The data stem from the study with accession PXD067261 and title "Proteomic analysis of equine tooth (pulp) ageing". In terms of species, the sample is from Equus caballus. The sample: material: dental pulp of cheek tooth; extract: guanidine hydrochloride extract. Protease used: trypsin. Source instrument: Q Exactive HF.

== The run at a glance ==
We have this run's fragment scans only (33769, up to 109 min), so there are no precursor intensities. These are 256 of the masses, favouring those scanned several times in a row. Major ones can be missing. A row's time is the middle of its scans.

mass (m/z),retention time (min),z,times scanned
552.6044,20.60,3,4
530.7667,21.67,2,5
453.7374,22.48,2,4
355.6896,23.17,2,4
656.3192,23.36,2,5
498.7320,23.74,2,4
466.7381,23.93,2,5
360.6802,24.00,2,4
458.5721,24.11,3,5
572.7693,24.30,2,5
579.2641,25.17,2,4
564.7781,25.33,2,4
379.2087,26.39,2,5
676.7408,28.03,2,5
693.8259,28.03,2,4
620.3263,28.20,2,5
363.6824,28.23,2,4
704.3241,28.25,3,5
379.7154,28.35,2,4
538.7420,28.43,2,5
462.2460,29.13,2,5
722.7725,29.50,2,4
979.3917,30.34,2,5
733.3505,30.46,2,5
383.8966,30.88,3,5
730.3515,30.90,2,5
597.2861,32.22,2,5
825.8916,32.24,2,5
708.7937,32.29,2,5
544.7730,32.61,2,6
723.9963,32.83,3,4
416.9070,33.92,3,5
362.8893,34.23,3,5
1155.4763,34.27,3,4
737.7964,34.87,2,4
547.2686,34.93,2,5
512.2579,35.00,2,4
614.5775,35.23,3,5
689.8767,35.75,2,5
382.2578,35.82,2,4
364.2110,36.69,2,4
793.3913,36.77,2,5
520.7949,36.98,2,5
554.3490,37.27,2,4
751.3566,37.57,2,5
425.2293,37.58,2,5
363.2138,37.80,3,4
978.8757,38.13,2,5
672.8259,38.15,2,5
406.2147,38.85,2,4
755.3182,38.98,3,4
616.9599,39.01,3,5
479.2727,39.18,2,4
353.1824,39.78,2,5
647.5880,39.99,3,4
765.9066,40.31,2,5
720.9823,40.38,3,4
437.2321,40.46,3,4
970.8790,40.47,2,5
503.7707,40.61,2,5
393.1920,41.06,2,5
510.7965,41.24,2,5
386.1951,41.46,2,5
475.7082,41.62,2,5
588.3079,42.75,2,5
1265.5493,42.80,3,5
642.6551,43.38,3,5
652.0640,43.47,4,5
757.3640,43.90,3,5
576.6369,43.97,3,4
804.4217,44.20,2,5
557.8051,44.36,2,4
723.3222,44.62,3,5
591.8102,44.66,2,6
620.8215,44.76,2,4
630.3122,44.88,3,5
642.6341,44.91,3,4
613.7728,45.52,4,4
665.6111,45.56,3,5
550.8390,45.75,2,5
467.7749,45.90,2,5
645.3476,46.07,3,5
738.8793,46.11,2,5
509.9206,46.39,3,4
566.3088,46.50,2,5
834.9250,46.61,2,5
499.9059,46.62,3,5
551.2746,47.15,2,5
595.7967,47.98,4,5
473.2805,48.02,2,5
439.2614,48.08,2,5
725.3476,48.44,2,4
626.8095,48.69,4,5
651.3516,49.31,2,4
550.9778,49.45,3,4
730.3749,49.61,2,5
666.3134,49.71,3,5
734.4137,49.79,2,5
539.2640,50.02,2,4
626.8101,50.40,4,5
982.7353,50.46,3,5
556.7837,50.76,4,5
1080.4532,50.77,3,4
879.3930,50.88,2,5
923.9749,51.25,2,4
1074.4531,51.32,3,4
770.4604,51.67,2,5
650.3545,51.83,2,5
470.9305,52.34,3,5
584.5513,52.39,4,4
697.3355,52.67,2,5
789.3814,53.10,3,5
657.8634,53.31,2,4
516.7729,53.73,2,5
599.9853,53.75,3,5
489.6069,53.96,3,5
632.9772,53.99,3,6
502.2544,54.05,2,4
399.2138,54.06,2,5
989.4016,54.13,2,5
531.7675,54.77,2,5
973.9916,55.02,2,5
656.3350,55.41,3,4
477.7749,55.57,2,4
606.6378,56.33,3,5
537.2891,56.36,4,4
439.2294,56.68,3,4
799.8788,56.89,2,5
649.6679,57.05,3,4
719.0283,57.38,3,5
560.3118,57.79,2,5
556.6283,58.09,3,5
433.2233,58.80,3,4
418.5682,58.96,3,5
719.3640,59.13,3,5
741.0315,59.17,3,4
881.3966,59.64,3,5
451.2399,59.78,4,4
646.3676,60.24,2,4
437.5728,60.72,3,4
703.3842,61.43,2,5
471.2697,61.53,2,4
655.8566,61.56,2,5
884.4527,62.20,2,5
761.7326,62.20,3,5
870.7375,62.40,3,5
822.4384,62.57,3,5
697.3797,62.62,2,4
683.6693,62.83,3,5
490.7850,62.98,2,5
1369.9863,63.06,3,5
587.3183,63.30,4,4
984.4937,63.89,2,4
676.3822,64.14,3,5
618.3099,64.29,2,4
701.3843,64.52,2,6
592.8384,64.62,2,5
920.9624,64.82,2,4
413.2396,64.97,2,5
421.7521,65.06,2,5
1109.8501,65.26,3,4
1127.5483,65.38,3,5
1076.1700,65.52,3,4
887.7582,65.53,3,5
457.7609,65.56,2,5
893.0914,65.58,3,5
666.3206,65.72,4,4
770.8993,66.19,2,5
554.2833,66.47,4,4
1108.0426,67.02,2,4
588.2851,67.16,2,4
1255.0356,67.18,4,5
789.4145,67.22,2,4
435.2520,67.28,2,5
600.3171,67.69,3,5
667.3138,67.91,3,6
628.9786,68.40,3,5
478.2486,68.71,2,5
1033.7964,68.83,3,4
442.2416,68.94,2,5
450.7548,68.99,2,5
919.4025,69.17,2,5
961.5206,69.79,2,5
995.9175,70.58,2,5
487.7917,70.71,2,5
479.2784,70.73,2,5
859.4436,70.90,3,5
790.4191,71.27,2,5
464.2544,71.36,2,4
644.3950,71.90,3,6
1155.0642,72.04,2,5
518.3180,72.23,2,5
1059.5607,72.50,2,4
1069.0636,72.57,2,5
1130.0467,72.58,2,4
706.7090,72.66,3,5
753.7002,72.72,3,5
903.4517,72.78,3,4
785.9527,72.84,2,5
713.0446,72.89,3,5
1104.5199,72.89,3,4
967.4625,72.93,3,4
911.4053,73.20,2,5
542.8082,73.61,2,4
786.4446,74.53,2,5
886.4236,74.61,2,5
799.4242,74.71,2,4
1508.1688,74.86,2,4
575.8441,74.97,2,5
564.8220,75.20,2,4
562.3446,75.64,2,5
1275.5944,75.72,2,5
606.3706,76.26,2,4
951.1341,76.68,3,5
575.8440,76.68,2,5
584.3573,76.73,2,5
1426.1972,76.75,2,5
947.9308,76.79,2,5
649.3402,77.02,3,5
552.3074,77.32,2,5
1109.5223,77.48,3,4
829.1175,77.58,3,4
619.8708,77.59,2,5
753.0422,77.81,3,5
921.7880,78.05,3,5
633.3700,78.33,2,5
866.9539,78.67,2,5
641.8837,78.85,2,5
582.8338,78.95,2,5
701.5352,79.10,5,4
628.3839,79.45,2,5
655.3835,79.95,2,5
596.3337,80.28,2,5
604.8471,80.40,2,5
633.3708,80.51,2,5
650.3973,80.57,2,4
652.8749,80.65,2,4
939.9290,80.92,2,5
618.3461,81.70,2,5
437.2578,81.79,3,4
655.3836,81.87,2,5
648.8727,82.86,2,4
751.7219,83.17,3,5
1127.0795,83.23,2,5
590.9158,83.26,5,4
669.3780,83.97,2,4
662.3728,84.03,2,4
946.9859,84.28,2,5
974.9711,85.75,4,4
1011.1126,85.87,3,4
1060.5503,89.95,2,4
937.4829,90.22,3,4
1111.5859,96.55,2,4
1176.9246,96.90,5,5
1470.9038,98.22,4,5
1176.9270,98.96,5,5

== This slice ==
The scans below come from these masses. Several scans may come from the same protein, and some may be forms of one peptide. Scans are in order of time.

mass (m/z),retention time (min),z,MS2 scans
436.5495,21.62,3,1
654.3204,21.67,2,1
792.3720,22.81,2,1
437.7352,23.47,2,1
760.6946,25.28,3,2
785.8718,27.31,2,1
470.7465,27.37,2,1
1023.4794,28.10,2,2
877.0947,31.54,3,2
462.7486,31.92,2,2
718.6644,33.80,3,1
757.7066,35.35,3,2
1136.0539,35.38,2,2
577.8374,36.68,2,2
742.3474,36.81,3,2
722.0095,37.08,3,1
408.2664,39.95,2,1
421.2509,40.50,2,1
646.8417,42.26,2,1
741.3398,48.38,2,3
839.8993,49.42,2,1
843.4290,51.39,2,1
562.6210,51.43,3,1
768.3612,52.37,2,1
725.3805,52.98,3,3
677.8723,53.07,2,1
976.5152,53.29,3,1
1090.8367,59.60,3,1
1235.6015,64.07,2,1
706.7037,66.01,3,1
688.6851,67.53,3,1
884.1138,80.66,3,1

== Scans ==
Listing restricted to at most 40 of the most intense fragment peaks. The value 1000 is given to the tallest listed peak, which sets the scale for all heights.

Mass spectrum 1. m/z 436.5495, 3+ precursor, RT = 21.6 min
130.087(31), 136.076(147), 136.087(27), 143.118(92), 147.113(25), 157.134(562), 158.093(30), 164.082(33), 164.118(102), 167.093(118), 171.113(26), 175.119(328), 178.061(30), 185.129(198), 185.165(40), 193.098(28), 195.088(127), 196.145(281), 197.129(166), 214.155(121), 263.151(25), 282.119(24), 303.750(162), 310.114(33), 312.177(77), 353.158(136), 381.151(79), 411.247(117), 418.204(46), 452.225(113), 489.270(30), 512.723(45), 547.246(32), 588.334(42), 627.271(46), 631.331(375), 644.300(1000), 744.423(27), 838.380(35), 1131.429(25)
Fragment annotation:
- internal VA-CO, 143.118
- a2, 157.134
- y1-NH3, 158.093
- internal GH-CO, 167.093
- internal VA, 171.113
- y1, 175.119
- b2, 185.129
- internal GH, 195.088
- internal DGH, 310.114
- internal ADGH, 381.151
- y3, 418.204
- y9++, 512.723
- y4, 547.246
- y5-NH3, 627.271
- y5, 644.300
- y7, 838.380
Interpretation: ALVADGHPENER
Probability: 99%
Source protein: Spectrin beta chain (SPTBN1, F6UM00)

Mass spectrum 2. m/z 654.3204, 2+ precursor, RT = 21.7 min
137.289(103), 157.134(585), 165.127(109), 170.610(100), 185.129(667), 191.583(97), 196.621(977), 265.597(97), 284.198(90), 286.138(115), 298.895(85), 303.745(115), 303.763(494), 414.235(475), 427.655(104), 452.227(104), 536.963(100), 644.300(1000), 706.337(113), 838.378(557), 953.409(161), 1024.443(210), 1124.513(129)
The same neutral mass as scan 1, in a different charge state and at about the same time. Recurring here: that scan's b2, y5 and y7.
Fragment annotation:
- a2, 157.134
- b2, 185.129
- b3, 284.198
- internal VAD, 286.138
- y5, 644.300
- y7, 838.378
- y8, 953.409
- y9, 1024.443
Interpretation: ALVADGHPENER
Probability: 90%
Source protein: Spectrin beta chain (SPTBN1, F6UM00)

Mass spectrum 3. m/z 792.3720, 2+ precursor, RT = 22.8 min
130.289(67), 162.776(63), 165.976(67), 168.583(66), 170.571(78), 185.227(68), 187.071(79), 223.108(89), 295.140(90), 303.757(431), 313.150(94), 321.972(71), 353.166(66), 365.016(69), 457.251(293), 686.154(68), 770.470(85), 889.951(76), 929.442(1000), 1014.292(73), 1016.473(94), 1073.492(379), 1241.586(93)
Fragment annotation:
- b2, 187.071
- internal PAGS, 313.150
- y4, 457.251
- y10, 929.442
- y11, 1016.473
- y12, 1073.492
- y14, 1241.586
Interpretation: GEVGPAGSP[+15.9949]GSSGAPGQR
Probability: 35%
Not ruled out: another sequence or form [65%]
Source protein: Collagen type III alpha 1 chain (COL3A1, A0A9L0T3T3), if the peptide is right

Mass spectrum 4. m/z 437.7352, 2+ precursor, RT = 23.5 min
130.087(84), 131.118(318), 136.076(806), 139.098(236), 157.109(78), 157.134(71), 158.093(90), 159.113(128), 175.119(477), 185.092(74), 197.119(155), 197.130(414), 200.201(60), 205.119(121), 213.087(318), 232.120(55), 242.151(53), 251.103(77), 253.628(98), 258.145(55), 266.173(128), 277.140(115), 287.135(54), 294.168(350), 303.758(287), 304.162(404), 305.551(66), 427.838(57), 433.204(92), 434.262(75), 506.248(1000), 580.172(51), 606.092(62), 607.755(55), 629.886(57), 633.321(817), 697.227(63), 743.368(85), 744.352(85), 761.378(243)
Fragment annotation:
- y1-H2O, 157.109
- y1-NH3, 158.093
- y1, 175.119
- b2, 242.151
- y2-NH3, 287.135
- y2, 304.162
- y3, 433.204
- y5, 633.321
- y6-H2O, 743.368
- y6-NH3, 744.352
- y6, 761.378
Interpretation: IQSLEER
Probability: 80%
Not ruled out: LQSIEER [20%]
These differ only by I and L, which have the same mass.
Source protein: EMILIN-2 (EMILIN2, A0A9L0TJ16)

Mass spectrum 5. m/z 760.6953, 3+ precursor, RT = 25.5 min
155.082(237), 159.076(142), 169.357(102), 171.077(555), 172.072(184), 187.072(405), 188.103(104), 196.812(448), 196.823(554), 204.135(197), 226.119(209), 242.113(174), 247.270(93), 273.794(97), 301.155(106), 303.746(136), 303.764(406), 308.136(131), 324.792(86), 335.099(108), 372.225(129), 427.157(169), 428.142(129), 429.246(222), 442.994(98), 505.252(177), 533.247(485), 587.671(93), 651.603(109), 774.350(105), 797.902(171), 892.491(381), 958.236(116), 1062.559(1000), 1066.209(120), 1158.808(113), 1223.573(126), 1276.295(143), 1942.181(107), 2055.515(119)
Fragment annotation:
- a2, 159.076
- b2, 187.072
- y2, 204.135
- internal GAP, 226.119
- internal P[+15.9949]GA, 242.113
- internal P[+15.9949]GH, 308.136
- y4, 372.225
- b5-H2O, 427.157
- b5-NH3, 428.142
- y5, 429.246
- internal PGAP[+15.9949]GH, 533.247
- y18++, 797.902
- y10, 892.491
- y12, 1062.559
Interpretation: GENGSP[+15.9949]GAPGAP[+15.9949]GHP[+15.9949]GPP[+15.9949]GPVGPAGK
Probability: 20%
Not ruled out: GENGSP[+15.9949]GAP[+15.9949]GAPGHP[+15.9949]GPP[+15.9949]GPVGPAGK [15%]; another sequence or form [65%]
The doubt is over which residue is modified.
Source protein: Collagen type III alpha 1 chain (COL3A1, A0A9L0T3T3), if the peptide is right

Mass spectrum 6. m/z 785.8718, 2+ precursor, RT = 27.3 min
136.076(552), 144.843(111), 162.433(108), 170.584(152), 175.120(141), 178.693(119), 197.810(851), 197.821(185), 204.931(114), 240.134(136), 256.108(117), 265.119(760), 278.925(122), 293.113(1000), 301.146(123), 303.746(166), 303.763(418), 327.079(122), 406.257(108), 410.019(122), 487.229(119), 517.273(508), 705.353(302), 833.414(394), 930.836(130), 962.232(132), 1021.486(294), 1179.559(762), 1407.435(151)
Fragment annotation:
- imm Y, 136.076
- y1, 175.120
- a2, 265.119
- b2, 293.113
- y5, 517.273
- y7, 705.353
- y8, 833.414
- y10, 1021.486
- y12, 1179.559
Interpretation: YEVSASTQSTPASSR
Probability: 99%
Source protein: Spectrin beta chain (SPTBN1, F6UM00)

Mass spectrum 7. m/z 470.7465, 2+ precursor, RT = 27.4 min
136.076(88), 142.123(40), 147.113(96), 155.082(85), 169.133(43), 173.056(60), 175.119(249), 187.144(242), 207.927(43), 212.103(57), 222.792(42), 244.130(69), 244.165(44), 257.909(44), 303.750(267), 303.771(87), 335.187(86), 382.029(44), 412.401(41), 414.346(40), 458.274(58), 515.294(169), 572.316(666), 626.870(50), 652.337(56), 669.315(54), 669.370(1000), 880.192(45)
Fragment annotation:
- internal PG, 155.082
- b2, 173.056
- y1, 175.119
- internal PGG, 212.103
- a3, 244.130
- y7++, 335.187
- y4, 458.274
- y5, 515.294
- y6, 572.316
- y7-NH3, 652.337
- y7, 669.370
Interpretation: DGVPGGP[+15.9949]GIR
Probability: 70%
Not ruled out: another sequence or form [30%]
Source protein: Collagen type III alpha 1 chain (COL3A1, A0A9L0T3T3), if the peptide is right

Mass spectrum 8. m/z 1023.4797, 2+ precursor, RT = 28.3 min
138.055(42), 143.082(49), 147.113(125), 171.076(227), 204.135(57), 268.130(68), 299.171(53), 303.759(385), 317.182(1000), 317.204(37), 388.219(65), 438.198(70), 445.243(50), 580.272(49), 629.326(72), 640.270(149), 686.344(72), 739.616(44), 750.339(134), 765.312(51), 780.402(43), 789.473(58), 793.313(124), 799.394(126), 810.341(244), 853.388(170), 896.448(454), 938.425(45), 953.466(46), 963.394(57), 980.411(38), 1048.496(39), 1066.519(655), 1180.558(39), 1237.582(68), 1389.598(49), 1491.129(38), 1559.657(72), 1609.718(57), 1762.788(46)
Fragment annotation:
- internal P[+15.9949]G-CO, 143.082
- y1, 147.113
- internal P[+15.9949]G, 171.076
- y2, 204.135
- internal P[+15.9949]GP, 268.130
- y3-H2O, 299.171
- y3, 317.182
- y4, 388.219
- internal P[+15.9949]GPP[+15.9949]G, 438.198
- y5, 445.243
- y7, 629.326
- y8, 686.344
- y9, 799.394
- y19++, 853.388
- y10, 896.448
- y21++, 938.425
- y11, 953.466
- y12, 1066.519
- y13, 1180.558
- y14, 1237.582
- y20, 1762.788
Interpretation: GLP[+15.9949]GPP[+15.9949]GSNGNP[+15.9949]GPP[+15.9949]GPSGAP[+15.9949]GK
Probability: 70%
Not ruled out: GLP[+15.9949]GP[+15.9949]PGSNGNP[+15.9949]GPP[+15.9949]GPSGAP[+15.9949]GK [5%]; another sequence or form [25%]
The doubt is over which residue is modified.
Source protein: Collagen type III alpha 1 chain (COL3A1, A0A9L0T3T3), if the peptide is right

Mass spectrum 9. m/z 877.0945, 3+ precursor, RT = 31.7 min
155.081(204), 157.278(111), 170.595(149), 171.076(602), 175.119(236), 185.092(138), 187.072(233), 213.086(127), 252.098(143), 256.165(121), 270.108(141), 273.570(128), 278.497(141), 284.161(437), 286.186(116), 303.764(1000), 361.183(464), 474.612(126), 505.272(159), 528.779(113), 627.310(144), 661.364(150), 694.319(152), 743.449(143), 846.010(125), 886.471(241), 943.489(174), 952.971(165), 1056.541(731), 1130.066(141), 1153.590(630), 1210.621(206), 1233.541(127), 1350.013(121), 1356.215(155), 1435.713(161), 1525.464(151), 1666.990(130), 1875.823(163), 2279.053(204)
Fragment annotation: nothing assigned
Interpretation: no peptide assigned

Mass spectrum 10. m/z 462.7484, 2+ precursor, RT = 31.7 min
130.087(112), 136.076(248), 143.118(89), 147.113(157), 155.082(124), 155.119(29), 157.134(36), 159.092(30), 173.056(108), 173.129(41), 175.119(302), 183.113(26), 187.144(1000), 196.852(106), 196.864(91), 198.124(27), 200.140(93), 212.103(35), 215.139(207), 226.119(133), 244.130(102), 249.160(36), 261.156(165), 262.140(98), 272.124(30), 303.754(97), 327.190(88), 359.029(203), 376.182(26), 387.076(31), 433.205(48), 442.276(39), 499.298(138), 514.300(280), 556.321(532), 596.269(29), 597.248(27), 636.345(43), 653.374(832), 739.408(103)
Fragment annotation:
- b2, 173.056
- y1, 175.119
- internal PGG, 212.103
- a3, 244.130
- b3, 272.124
- y7++, 327.190
- y4, 442.276
- y5, 499.298
- y6, 556.321
- y7-NH3, 636.345
- y7, 653.374
Interpretation: DGVPGGPGIR
Probability: 99%
Source protein: Collagen type III alpha 1 chain (COL3A1, A0A9L0T3T3)

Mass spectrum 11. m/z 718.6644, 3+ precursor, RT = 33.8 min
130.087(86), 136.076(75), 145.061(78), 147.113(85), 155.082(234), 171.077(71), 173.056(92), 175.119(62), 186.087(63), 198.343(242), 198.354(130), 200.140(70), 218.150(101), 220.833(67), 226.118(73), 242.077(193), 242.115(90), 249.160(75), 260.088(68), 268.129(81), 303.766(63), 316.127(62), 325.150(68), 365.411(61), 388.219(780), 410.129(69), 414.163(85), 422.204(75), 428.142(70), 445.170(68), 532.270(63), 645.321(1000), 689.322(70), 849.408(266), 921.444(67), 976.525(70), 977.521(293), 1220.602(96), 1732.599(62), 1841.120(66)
Fragment annotation:
- y1-NH3, 130.087
- b2, 145.061
- y1, 147.113
- internal PG, 155.082
- internal P[+15.9949]G, 171.077
- internal DG, 173.056
- internal GQ, 186.087
- y2-H2O, 200.140
- y2, 218.150
- internal QP, 226.118
- b3-H2O, 242.077
- internal P[+15.9949]GA, 242.115
- b3, 260.088
- internal GPP[+15.9949], 268.129
- internal GPP[+15.9949]G, 325.150
- y4, 388.219
- internal PGPP[+15.9949]G, 422.204
- b5-NH3, 428.142
- b5, 445.170
- y6, 532.270
- y7, 645.321
- y9, 849.408
Interpretation: GSDGQPGPP[+15.9949]GPP[+15.9949]GTAGFP[+15.9949]GSP[+15.9949]GAK
Probability: 10%
Not ruled out: GSDGQP[+15.9949]GPP[+15.9949]GPPGTAGFP[+15.9949]GSP[+15.9949]GAK [10%]; GSDGQP[+15.9949]GPPGPP[+15.9949]GTAGFP[+15.9949]GSP[+15.9949]GAK [10%]; another sequence or form [70%]
The doubt is over which residue is modified.
Source protein: Collagen type III alpha 1 chain (COL3A1, A0A9L0T3T3), if the peptide is right

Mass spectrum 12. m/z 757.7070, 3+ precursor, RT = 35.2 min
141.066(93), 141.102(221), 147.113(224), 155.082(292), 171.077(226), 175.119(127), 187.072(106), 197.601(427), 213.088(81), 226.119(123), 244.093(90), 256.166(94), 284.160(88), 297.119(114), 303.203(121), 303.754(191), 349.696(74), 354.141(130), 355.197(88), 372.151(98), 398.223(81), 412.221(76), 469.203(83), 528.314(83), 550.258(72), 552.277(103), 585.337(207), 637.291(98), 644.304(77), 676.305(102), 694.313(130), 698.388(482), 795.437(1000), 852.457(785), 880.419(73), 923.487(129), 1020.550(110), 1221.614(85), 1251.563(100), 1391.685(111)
Fragment annotation:
- y1, 147.113
- internal GP, 155.082
- internal P[+15.9949]G, 171.077
- b2, 187.072
- internal PQ, 226.119
- b3, 244.093
- internal P[+15.9949]GI, 284.160
- y3, 303.203
- y7++, 349.696
- b5-H2O, 354.141
- internal AP[+15.9949]GI, 355.197
- b5, 372.151
- y8++, 398.223
- internal P[+15.9949]GIAG, 412.221
- internal PP[+15.9949]GGSG, 469.203
- y5, 528.314
- internal P[+15.9949]GPQGV, 552.277
- y6, 585.337
- b8-H2O, 637.291
- y7, 698.388
- y8, 795.437
- y9, 852.457
- b11, 880.419
- y10, 923.487
- y11, 1020.550
- y14, 1221.614
- b16, 1251.563
- y16, 1391.685
Interpretation: GEGGAP[+15.9949]GIAGPP[+15.9949]GGSGPAGPP[+15.9949]GPQGVK
Probability: 70%
Not ruled out: another sequence or form [30%]
Source protein: Collagen type III alpha 1 chain (COL3A1, A0A9L0T3T3), if the peptide is right

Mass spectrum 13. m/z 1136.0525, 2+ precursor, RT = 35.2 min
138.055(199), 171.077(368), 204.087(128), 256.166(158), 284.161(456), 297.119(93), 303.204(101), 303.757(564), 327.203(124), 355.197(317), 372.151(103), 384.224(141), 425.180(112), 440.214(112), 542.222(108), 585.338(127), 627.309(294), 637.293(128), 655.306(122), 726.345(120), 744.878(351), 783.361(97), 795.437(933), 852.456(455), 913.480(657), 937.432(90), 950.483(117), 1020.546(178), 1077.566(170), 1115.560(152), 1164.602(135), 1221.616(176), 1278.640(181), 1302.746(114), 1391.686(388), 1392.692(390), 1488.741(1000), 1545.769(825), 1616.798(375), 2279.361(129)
Fragment annotation:
- internal P[+15.9949]G, 171.077
- internal P[+15.9949]GI, 284.161
- y3, 303.204
- internal AP[+15.9949]GI, 355.197
- b5, 372.151
- b7, 542.222
- y6, 585.338
- a8, 627.309
- b8-H2O, 637.293
- b8, 655.306
- b9, 726.345
- y17++, 744.878
- b10, 783.361
- y8, 795.437
- y9, 852.456
- y22++, 950.483
- y11, 1020.546
- y12, 1077.566
- y13, 1164.602
- y14, 1221.616
- y15, 1278.640
- y16, 1391.686
- y16 iso1, 1392.692
- y17, 1488.741
- y18, 1545.769
- y19, 1616.798
Interpretation: GEGGAP[+15.9949]GIAGPP[+15.9949]GGSGPAGPP[+15.9949]GPQGVK
Probability: 70%
Not ruled out: another sequence or form [30%]
Source protein: Collagen type III alpha 1 chain (COL3A1, A0A9L0T3T3), if the peptide is right

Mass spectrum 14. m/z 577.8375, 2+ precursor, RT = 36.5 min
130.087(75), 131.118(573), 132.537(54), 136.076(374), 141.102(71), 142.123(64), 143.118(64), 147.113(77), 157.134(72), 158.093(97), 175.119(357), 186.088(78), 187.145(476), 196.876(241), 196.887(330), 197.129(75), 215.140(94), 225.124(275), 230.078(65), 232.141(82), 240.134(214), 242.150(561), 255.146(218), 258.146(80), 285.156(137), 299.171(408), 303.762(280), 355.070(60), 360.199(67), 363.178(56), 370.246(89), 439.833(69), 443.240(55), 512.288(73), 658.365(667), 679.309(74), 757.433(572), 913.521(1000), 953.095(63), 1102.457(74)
Fragment annotation:
- y1-NH3, 158.093
- y1, 175.119
- internal QG, 186.088
- b2-NH3, 225.124
- y2, 232.141
- b2, 242.150
- internal QGV, 285.156
- b3, 299.171
- y3, 360.199
- y6, 658.365
- y7, 757.433
- y9, 913.521
Interpretation: LQGVVGQLQGR
Probability: 99%
Source protein: EMILIN-1 (EMILIN1, A0A9L0SFM0)

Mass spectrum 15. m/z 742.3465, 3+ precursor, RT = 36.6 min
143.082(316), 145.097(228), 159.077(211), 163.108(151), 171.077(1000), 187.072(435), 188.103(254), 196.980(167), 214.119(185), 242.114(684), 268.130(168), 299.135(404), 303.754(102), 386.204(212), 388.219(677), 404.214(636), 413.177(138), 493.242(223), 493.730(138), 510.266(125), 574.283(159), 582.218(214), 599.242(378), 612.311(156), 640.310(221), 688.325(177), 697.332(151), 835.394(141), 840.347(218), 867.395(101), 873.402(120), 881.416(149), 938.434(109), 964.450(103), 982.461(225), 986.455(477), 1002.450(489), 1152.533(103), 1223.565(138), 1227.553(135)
Fragment annotation: nothing assigned
Interpretation: no confident match

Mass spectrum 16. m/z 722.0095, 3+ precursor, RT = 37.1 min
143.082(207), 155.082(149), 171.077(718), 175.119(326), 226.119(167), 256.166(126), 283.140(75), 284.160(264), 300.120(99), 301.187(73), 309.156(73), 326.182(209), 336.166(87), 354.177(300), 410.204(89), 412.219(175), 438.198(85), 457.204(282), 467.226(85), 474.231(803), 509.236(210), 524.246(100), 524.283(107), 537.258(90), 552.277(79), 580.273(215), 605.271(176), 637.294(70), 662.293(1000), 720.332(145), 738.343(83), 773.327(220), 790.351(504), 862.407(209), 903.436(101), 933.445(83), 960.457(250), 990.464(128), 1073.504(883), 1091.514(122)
Fragment annotation:
- internal AA, 143.082
- b2, 155.082
- internal P[+15.9949]G, 171.077
- y1, 175.119
- b3, 226.119
- b4, 283.140
- internal P[+15.9949]GL, 284.160
- internal P[+15.9949]GE, 300.120
- a5, 326.182
- b5-H2O, 336.166
- b5, 354.177
- internal PAGAP[+15.9949], 410.204
- internal P[+15.9949]GLQ, 412.219
- internal P[+15.9949]GPP[+15.9949]G, 438.198
- y4-NH3, 457.204
- b6, 467.226
- y4, 474.231
- internal P[+15.9949]GPP[+15.9949]GA, 509.236
- b7, 524.246
- y10++, 537.258
- y5, 605.271
- y6, 662.293
- y7-NH3, 773.327
- y7, 790.351
- b11, 862.407
- y8, 903.436
- b12, 933.445
- y9, 960.457
- b13, 990.464
- y10, 1073.504
- b14, 1091.514
Interpretation: GPAGAP[+15.9949]GPP[+15.9949]GAAGTP[+15.9949]GLQGMP[+15.9949]GER
Probability: 55%
Not ruled out: GPAGAP[+15.9949]GP[+15.9949]PGAAGTP[+15.9949]GLQGMP[+15.9949]GER [20%]; another sequence or form [25%]
The doubt is over which residue is modified.
Source protein: Collagen type III alpha 1 chain (COL3A1, A0A9L0T3T3), if the peptide is right

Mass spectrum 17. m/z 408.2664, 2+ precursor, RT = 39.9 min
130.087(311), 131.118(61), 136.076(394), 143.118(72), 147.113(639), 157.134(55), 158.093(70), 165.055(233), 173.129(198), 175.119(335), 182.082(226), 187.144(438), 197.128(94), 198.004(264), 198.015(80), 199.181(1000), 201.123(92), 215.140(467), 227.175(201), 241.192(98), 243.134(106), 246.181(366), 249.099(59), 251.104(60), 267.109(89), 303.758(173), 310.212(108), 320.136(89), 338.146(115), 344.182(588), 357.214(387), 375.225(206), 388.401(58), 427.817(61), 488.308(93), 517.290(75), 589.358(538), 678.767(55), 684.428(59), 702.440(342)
Fragment annotation:
- y1-NH3, 130.087
- y1, 147.113
- internal LT-CO, 187.144
- internal LT-H2O, 197.128
- a2, 199.181
- internal LT, 215.140
- b2, 227.175
- internal IE, 243.134
- y2, 246.181
- b3-H2O, 310.212
- internal TIE, 344.182
- y3-H2O, 357.214
- y3, 375.225
- y4, 488.308
- y5, 589.358
- y6-H2O, 684.428
- y6, 702.440
Interpretation: ILTIEVK
Probability: 99%
Source protein: DnaJ heat shock protein family (Hsp40) member B1 (DNAJB1, A0A9L0R2C2)

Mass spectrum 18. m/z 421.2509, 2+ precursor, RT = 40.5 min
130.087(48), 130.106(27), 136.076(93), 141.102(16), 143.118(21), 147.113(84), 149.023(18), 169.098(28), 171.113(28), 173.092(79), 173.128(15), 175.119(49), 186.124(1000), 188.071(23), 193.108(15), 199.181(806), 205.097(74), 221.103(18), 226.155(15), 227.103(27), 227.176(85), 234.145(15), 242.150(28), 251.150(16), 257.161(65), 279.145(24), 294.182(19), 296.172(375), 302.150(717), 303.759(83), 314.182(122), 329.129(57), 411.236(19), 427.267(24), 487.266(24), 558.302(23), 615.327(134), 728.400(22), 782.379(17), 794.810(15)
Fragment annotation:
- internal IG-CO, 143.118
- internal IG, 171.113
- internal GK, 186.124
- a2, 199.181
- y1, 205.097
- internal KP, 226.155
- b2, 227.176
- internal IGA, 242.150
- internal AGK, 257.161
- y2, 302.150
- internal GAGK, 314.182
- y4, 487.266
- y5, 558.302
- y6, 615.327
- y7, 728.400
Interpretation: IIGAGKPW
Probability: 99%
Source protein: Cysteine and glycine-rich protein 2 (A0A9L0RNX2)

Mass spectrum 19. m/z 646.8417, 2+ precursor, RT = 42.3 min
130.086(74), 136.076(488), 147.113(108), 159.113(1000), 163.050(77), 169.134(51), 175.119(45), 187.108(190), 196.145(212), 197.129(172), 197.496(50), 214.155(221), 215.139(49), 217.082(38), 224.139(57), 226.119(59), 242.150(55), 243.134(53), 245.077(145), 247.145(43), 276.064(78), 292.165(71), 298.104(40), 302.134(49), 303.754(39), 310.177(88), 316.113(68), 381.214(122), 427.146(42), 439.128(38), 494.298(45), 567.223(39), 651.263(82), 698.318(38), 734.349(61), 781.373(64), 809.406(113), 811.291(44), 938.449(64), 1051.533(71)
Fragment annotation:
- y1-NH3, 130.086
- imm Y, 136.076
- y1, 147.113
- a2, 214.155
- b2-H2O, 224.139
- b2, 242.150
- y2-H2O, 292.165
- internal EGE-H2O, 298.104
- y2, 310.177
- internal EGE, 316.113
- y3, 381.214
- y4, 494.298
- b7-H2O, 781.373
- y7, 809.406
- y8, 938.449
- y9, 1051.533
Interpretation: QILEGEEIAYK
Probability: 99%
Source protein: Lamin-B2 (LMNB2, F7ALF9)

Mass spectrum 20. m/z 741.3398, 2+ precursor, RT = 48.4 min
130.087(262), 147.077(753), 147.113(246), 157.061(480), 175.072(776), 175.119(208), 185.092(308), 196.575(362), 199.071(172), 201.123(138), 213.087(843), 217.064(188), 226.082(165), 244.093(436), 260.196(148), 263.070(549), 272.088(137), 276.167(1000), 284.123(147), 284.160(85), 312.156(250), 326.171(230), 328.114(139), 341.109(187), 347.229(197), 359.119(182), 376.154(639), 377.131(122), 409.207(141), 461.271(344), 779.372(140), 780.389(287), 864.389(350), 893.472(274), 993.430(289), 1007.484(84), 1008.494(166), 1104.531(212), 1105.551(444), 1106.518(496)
Fragment annotation:
- y1, 175.119
- b2-CH4SO, 199.071
- b2, 263.070
- y2, 276.167
- b3-CH4SO, 312.156
- b3, 376.154
- y7, 864.389
- y8, 993.430
- y9, 1106.518
Interpretation: M[+15.9949]DILENEVMDTR
Probability: 90%
Source protein: Glutathione S-transferase (A0A3Q2I9R9)

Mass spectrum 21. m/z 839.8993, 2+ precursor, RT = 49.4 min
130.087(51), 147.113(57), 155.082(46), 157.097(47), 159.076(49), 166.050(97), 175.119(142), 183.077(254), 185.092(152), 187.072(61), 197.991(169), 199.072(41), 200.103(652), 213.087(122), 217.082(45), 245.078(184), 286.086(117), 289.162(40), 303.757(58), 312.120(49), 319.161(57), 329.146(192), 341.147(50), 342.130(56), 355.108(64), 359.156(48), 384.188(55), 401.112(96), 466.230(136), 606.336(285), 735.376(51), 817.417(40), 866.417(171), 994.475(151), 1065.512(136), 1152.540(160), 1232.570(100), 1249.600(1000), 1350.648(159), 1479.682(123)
Fragment annotation:
- internal PS-CO, 157.097
- internal SA, 159.076
- y1, 175.119
- b2-NH3, 183.077
- internal PS, 185.092
- internal EG, 187.072
- b2, 200.103
- y2, 289.162
- b3-NH3, 312.120
- b3, 329.146
- internal QET-H2O, 341.147
- internal QET, 359.156
- internal PSAQ, 384.188
- y5, 606.336
- y6, 735.376
- y7, 866.417
- y8, 994.475
- y9, 1065.512
- y10, 1152.540
- y11-NH3, 1232.570
- y11, 1249.600
- y12, 1350.648
- y13, 1479.682
Interpretation: AQETPSAQMEGFLNR
Probability: 99%
Source protein: Spectrin beta chain (SPTBN1, F6UM00)

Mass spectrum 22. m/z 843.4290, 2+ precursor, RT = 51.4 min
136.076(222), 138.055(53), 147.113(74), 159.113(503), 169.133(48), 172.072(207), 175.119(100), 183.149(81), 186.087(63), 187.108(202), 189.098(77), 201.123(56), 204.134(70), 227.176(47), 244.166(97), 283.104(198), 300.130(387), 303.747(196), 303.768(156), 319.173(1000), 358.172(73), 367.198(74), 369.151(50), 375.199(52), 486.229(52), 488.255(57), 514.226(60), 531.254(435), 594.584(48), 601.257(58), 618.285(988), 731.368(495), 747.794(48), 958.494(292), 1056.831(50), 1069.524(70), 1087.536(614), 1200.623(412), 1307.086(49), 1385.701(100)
Fragment annotation:
- a2, 159.113
- internal NG, 172.072
- y1, 175.119
- internal GQ, 186.087
- b2, 187.108
- internal IS, 201.123
- internal LI, 227.176
- internal NGQ, 300.130
- y3, 319.173
- b4, 358.172
- b5, 486.229
- y5-NH3, 514.226
- y5, 531.254
- y6-NH3, 601.257
- y6, 618.285
- y7, 731.368
- y9, 958.494
- y10-H2O, 1069.524
- y10, 1087.536
- y11, 1200.623
- y13, 1385.701
Interpretation: SVNGQIENLISPDGSR
Probability: 99%
Source protein: Collagen type III alpha 1 chain (COL3A1, A0A9L0T3T3)

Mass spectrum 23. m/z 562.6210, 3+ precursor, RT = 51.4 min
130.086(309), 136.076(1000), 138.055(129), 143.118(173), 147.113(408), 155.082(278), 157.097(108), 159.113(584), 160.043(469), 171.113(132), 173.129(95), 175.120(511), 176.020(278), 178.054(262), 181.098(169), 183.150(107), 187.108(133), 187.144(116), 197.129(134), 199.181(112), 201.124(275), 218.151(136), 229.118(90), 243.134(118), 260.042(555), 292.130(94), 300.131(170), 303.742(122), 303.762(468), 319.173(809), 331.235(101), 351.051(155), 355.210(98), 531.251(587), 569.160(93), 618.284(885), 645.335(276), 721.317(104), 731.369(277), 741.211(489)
The same neutral mass as scan 22, at another charge and at about the same time. Shared peaks include scan 22's b2, y1, y3, y5, y6 and y7.
Fragment annotation:
- a2, 159.113
- y1, 175.120
- b2, 187.108
- internal NGQ, 300.131
- y3, 319.173
- y5, 531.251
- y6, 618.284
- y7, 731.369
Interpretation: SVNGQIENLISPDGSR
Probability: 90%
Source protein: Collagen type III alpha 1 chain (COL3A1, A0A9L0T3T3)

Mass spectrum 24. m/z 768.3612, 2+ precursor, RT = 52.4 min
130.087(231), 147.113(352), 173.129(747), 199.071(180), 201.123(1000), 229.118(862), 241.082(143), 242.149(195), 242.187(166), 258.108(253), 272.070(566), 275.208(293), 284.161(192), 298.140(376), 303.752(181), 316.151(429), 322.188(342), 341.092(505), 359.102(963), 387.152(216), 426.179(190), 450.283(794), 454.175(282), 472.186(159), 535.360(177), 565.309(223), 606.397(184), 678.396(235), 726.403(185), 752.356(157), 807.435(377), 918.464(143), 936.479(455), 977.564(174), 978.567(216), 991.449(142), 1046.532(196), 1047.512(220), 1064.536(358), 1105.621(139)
Fragment annotation:
- y1-NH3, 130.087
- y1, 147.113
- internal SL-CO, 173.129
- internal Q[-17.0265]S, 199.071
- internal SL, 201.123
- internal LD, 229.118
- internal LQ, 242.149
- internal QE, 258.108
- b2, 272.070
- b3-H2O, 341.092
- b3, 359.102
- internal QEE, 387.152
- y3, 450.283
- b4-H2O, 454.175
- b4, 472.186
- y4, 565.309
- y5, 678.396
- y6, 807.435
- y7-H2O, 918.464
- y7, 936.479
- y8-H2O, 1046.532
- y8-NH3, 1047.512
- y8, 1064.536
Interpretation: C[+57.0215]Q[-17.0265]SLQEELDFRK
Probability: 75%
Not ruled out: another sequence or form [25%]
Source protein: Lamin-B2 (LMNB2, F7ALF9), if the peptide is right

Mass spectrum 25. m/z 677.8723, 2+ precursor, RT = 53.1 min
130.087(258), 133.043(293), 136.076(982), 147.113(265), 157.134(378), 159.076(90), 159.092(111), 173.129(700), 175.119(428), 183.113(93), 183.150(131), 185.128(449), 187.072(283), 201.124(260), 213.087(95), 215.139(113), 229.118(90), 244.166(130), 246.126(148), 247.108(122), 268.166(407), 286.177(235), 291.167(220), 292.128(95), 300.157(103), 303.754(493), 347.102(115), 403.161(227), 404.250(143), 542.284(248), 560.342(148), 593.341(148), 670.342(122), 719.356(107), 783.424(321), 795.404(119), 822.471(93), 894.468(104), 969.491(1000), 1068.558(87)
Fragment annotation:
- y1-NH3, 130.087
- imm Y, 136.076
- y1, 147.113
- y3, 291.167
- b2, 292.128
- b3-NH3, 403.161
- y4, 404.250
- y6, 560.342
- b6, 795.404
- y8, 822.471
Interpretation: QYQLYVGVLGSK
Probability: 99%
Source protein: Dimethylarginine dimethylaminohydrolase 1 (DDAH1, A0A3Q2GZF3)

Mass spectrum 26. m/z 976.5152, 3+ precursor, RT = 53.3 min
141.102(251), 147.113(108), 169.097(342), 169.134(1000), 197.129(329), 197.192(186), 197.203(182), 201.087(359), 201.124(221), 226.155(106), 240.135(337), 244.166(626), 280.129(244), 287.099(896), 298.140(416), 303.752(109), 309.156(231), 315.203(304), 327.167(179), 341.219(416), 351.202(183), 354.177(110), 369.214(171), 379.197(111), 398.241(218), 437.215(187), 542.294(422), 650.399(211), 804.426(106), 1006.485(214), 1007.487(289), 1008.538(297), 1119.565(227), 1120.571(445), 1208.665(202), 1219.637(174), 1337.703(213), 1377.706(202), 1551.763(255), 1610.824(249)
Fragment annotation:
- y1, 147.113
- b2, 201.087
- y2-H2O, 226.155
- internal PAA, 240.135
- y2, 244.166
- b3-H2O, 280.129
- b3, 298.140
- y3, 315.203
- internal PAAS, 327.167
- internal PAGAG, 354.177
- b4-H2O, 379.197
- y6, 650.399
- y11, 1208.665
- y12, 1337.703
Interpretation: EAPVPAASAGPAGAGLSSVETVTQEHVVAPK
Probability: 90%
Source protein: Protein 4.1 (EPB41L2, A0A3Q2LMX0)

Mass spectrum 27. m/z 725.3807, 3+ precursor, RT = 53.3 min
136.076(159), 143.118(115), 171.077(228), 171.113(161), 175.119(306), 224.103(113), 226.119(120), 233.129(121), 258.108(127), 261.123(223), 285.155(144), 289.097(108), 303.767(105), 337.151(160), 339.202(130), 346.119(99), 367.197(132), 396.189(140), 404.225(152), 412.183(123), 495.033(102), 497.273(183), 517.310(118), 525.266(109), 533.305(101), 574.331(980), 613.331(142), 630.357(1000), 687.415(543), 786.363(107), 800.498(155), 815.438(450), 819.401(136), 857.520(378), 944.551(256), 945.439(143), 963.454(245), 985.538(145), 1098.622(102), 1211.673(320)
Fragment annotation:
- internal GL-CO, 143.118
- internal P[+15.9949]G, 171.077
- internal GL, 171.113
- y1, 175.119
- internal PQ, 226.119
- b3, 258.108
- internal PP[+15.9949]GV, 367.197
- internal P[+15.9949]GPQ, 396.189
- y4, 404.225
- b5, 412.183
- y5, 517.310
- internal P[+15.9949]GPSGL, 525.266
- y6, 574.331
- y7, 687.415
- y8, 800.498
- y9, 857.520
- y10, 944.551
- b11-H2O, 945.439
- b11, 963.454
- y12, 1098.622
- y13, 1211.673
Interpretation: GSP[+15.9949]GPQGPP[+15.9949]GVP[+15.9949]GPSGLIGITGAR
Probability: 50%
Not ruled out: GSPGP[+15.9949]QGPP[+15.9949]GVP[+15.9949]GPSGLIGITGAR [10%]; GSPGPQGP[+15.9949]P[+15.9949]GVP[+15.9949]GPSGLIGITGAR [5%]; another sequence or form [35%]
The doubt is over which residue is modified.
Source protein: Collagen type III alpha 1 chain (COL3A1, A0A9L0T3T3), if the peptide is right

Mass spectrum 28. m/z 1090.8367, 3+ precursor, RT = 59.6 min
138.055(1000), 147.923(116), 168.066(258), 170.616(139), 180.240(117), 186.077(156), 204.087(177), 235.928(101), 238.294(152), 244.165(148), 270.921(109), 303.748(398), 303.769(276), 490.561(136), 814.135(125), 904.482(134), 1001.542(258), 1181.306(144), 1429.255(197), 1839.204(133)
Fragment annotation:
- y2, 244.165
- y9, 904.482
- y10, 1001.542
Interpretation: DAPWTANSSEKAPDMSSSEEFPSFGAQVAPK with an M+2 precursor
Probability: 60%
Not ruled out: another sequence or form [40%]
Source protein: Vigilin (HDLBP, A0A3Q2LNE8), if the peptide is right

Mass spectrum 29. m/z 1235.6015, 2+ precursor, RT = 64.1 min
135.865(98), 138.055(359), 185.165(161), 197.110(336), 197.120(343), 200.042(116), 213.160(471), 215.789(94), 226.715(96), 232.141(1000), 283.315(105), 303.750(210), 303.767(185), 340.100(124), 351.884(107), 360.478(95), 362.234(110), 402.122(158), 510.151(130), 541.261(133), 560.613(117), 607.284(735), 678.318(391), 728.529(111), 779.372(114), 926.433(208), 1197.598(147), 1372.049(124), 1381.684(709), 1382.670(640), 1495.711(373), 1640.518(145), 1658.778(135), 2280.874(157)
Fragment annotation:
- a2, 185.165
- b2, 213.160
- y2, 232.141
- y5, 607.284
- y6, 678.318
- y7, 779.372
- y8, 926.433
- y11, 1197.598
- y13, 1381.684
- y14, 1495.711
- y15, 1658.778
Interpretation: VLVNDGDVYNPSTGIFTAPYDGR
Probability: 90%
Source protein: EMILIN-2 (EMILIN2, A0A9L0TJ16)

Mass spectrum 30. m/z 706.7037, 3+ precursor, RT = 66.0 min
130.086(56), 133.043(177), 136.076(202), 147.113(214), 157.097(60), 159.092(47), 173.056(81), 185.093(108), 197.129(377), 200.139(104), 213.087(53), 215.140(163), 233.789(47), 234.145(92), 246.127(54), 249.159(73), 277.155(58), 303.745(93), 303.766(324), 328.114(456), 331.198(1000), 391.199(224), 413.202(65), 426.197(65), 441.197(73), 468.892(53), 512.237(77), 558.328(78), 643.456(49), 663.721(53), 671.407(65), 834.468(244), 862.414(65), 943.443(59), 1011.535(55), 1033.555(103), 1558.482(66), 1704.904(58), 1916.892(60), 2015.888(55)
Fragment annotation:
- y1-NH3, 130.086
- imm C(cam), 133.043
- imm Y, 136.076
- y1, 147.113
- y3-H2O++, 157.097
- internal PS, 185.093
- b2-H2O, 197.129
- internal PD, 213.087
- b2, 215.140
- y2, 234.145
- internal IY-CO, 249.159
- internal IY, 277.155
- internal PDD, 328.114
- y3, 331.198
- internal YLN, 391.199
- internal TVPD, 413.202
- internal PDDI, 441.197
- internal PDDIA, 512.237
- y5, 558.328
- y6, 671.407
- y7, 834.468
Interpretation: LTVPDDIAANC[+57.0215]IYLNIPSK with an M+1 precursor
Probability: 85%
Not ruled out: another sequence or form [15%]
Source protein: Dimethylarginine dimethylaminohydrolase 1 (DDAH1, A0A3Q2GZF3)

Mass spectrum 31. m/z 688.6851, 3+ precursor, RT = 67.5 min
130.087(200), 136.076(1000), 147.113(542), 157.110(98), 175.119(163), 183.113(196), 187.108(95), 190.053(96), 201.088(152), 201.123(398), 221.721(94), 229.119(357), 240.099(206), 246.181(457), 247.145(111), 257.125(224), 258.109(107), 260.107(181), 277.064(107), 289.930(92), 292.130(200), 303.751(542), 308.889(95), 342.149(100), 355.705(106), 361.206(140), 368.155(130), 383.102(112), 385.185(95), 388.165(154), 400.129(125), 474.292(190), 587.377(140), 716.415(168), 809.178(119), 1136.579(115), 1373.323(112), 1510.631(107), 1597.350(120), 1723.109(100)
Fragment annotation:
- y1-NH3, 130.087
- imm Y, 136.076
- y1, 147.113
- internal AE, 201.088
- a2, 201.123
- b2, 229.119
- internal QE-H2O, 240.099
- y2, 246.181
- internal QQ, 257.125
- internal QE, 258.109
- internal MQ, 260.107
- internal YQ, 292.130
- b3-H2O, 342.149
- y3, 361.206
- internal QQQ, 385.185
- internal MQQ, 388.165
- y4, 474.292
- y5, 587.377
- y6, 716.415
- y9, 1136.579
Interpretation: EVMQQQLAEYQELLDVK
Probability: 99%
Source protein: Lamin-B2 (LMNB2, F7ALF9)

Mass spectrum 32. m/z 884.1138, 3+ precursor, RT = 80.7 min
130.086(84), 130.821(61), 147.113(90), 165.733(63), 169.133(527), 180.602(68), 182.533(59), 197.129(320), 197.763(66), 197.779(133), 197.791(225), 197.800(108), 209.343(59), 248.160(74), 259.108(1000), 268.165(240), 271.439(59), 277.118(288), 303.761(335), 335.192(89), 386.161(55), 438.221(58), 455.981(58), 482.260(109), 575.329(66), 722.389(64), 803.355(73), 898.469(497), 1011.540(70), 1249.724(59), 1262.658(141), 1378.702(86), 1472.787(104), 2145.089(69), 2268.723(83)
Fragment annotation:
- y1-NH3, 130.086
- y1, 147.113
- internal VP-CO, 169.133
- internal VP, 197.129
- y2, 248.160
- b2-H2O, 259.108
- internal PVA, 268.165
- b2, 277.118
- y3, 335.192
- y4, 482.260
- internal PIHNL, 575.329
- y8, 898.469
- y9, 1011.540
- y11, 1262.658
- y13, 1472.787
Interpretation: [+42.0106]-SFVPVAADSDFPIHNLPYGVFSTK
Probability: 90%
Source protein: Fumarylacetoacetase (FAH, A0A9L0TTK0)

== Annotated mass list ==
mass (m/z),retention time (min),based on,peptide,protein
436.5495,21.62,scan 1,ALVADGHPENER,SPTBN1
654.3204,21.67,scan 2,ALVADGHPENER,SPTBN1
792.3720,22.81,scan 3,GEVGPAGSP[+15.9949]GSSGAPGQR (only a guess),"COL3A1, if the peptide is right"
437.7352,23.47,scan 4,IQSLEER (I or L uncertain),EMILIN2
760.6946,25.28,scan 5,GENGSP[+15.9949]GAPGAP[+15.9949]GHP[+15.9949]GPP[+15.9949]GPVGPAGK (only a guess),"COL3A1, if the peptide is right"
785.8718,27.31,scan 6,YEVSASTQSTPASSR,SPTBN1
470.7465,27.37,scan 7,DGVPGGP[+15.9949]GIR (uncertain),"COL3A1, if the peptide is right"
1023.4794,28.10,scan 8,GLP[+15.9949]GPP[+15.9949]GSNGNP[+15.9949]GPP[+15.9949]GPSGAP[+15.9949]GK (uncertain),"COL3A1, if the peptide is right"
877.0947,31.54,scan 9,no label,-
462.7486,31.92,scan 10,DGVPGGPGIR,COL3A1
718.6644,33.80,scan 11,GSDGQPGPP[+15.9949]GPP[+15.9949]GTAGFP[+15.9949]GSP[+15.9949]GAK (only a guess),"COL3A1, if the peptide is right"
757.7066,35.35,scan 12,GEGGAP[+15.9949]GIAGPP[+15.9949]GGSGPAGPP[+15.9949]GPQGVK (uncertain),"COL3A1, if the peptide is right"
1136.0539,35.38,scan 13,GEGGAP[+15.9949]GIAGPP[+15.9949]GGSGPAGPP[+15.9949]GPQGVK (uncertain),"COL3A1, if the peptide is right"
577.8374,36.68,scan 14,LQGVVGQLQGR,EMILIN1
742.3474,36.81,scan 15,no label,-
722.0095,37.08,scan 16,GPAGAP[+15.9949]GPP[+15.9949]GAAGTP[+15.9949]GLQGMP[+15.9949]GER (uncertain),"COL3A1, if the peptide is right"
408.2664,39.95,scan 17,ILTIEVK,DNAJB1
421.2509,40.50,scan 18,IIGAGKPW,Cysteine and glycine-rich protein 2 (A0A9L0RNX2)
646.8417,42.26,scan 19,QILEGEEIAYK,LMNB2
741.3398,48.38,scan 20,M[+15.9949]DILENEVMDTR,Glutathione S-transferase (A0A3Q2I9R9)
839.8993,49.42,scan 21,AQETPSAQMEGFLNR,SPTBN1
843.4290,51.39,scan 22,SVNGQIENLISPDGSR,COL3A1
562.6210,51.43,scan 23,SVNGQIENLISPDGSR,COL3A1
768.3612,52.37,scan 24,C[+57.0215]Q[-17.0265]SLQEELDFRK (uncertain),"LMNB2, if the peptide is right"
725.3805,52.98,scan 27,GSP[+15.9949]GPQGPP[+15.9949]GVP[+15.9949]GPSGLIGITGAR (uncertain),"COL3A1, if the peptide is right"
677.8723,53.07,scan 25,QYQLYVGVLGSK,DDAH1
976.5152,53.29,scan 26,EAPVPAASAGPAGAGLSSVETVTQEHVVAPK,EPB41L2
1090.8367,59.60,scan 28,DAPWTANSSEKAPDMSSSEEFPSFGAQVAPK with an M+2 precursor (uncertain),"HDLBP, if the peptide is right"
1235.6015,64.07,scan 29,VLVNDGDVYNPSTGIFTAPYDGR,EMILIN2
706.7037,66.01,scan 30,LTVPDDIAANC[+57.0215]IYLNIPSK with an M+1 precursor,DDAH1
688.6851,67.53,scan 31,EVMQQQLAEYQELLDVK,LMNB2
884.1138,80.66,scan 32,[+42.0106]-SFVPVAADSDFPIHNLPYGVFSTK,FAH

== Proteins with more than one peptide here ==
- Scans 1, 2, 6 and 21: 3 peptides of Spectrin beta chain (SPTBN1, F6UM00). These scans cover residues 1644-1655, 2179-2193 and 2298-2312 of its 2351 residues.
- Scans 4 and 29: 2 peptides of EMILIN-2 (EMILIN2, A0A9L0TJ16). These scans cover residues 506-512 and 970-992 of its 1094 residues.
- Scans 10, 22 and 23: 2 peptides of Collagen type III alpha 1 chain (COL3A1, A0A9L0T3T3). These scans cover residues 524-533 and 1237-1252 of its 1463 residues. Scans 3, 5, 7, 8, 11, 12, 13, 16 and 27 may belong here too.
- Scans 19 and 31: 2 peptides of Lamin-B2 (LMNB2, F7ALF9). These scans cover residues 364-380 and 506-516 of its 690 residues. Scan 24 may belong here too.
- Scans 25 and 30: 2 peptides of Dimethylarginine dimethylaminohydrolase 1 (DDAH1, A0A3Q2GZF3). These scans cover residues 101-112 and 267-285 of its 340 residues.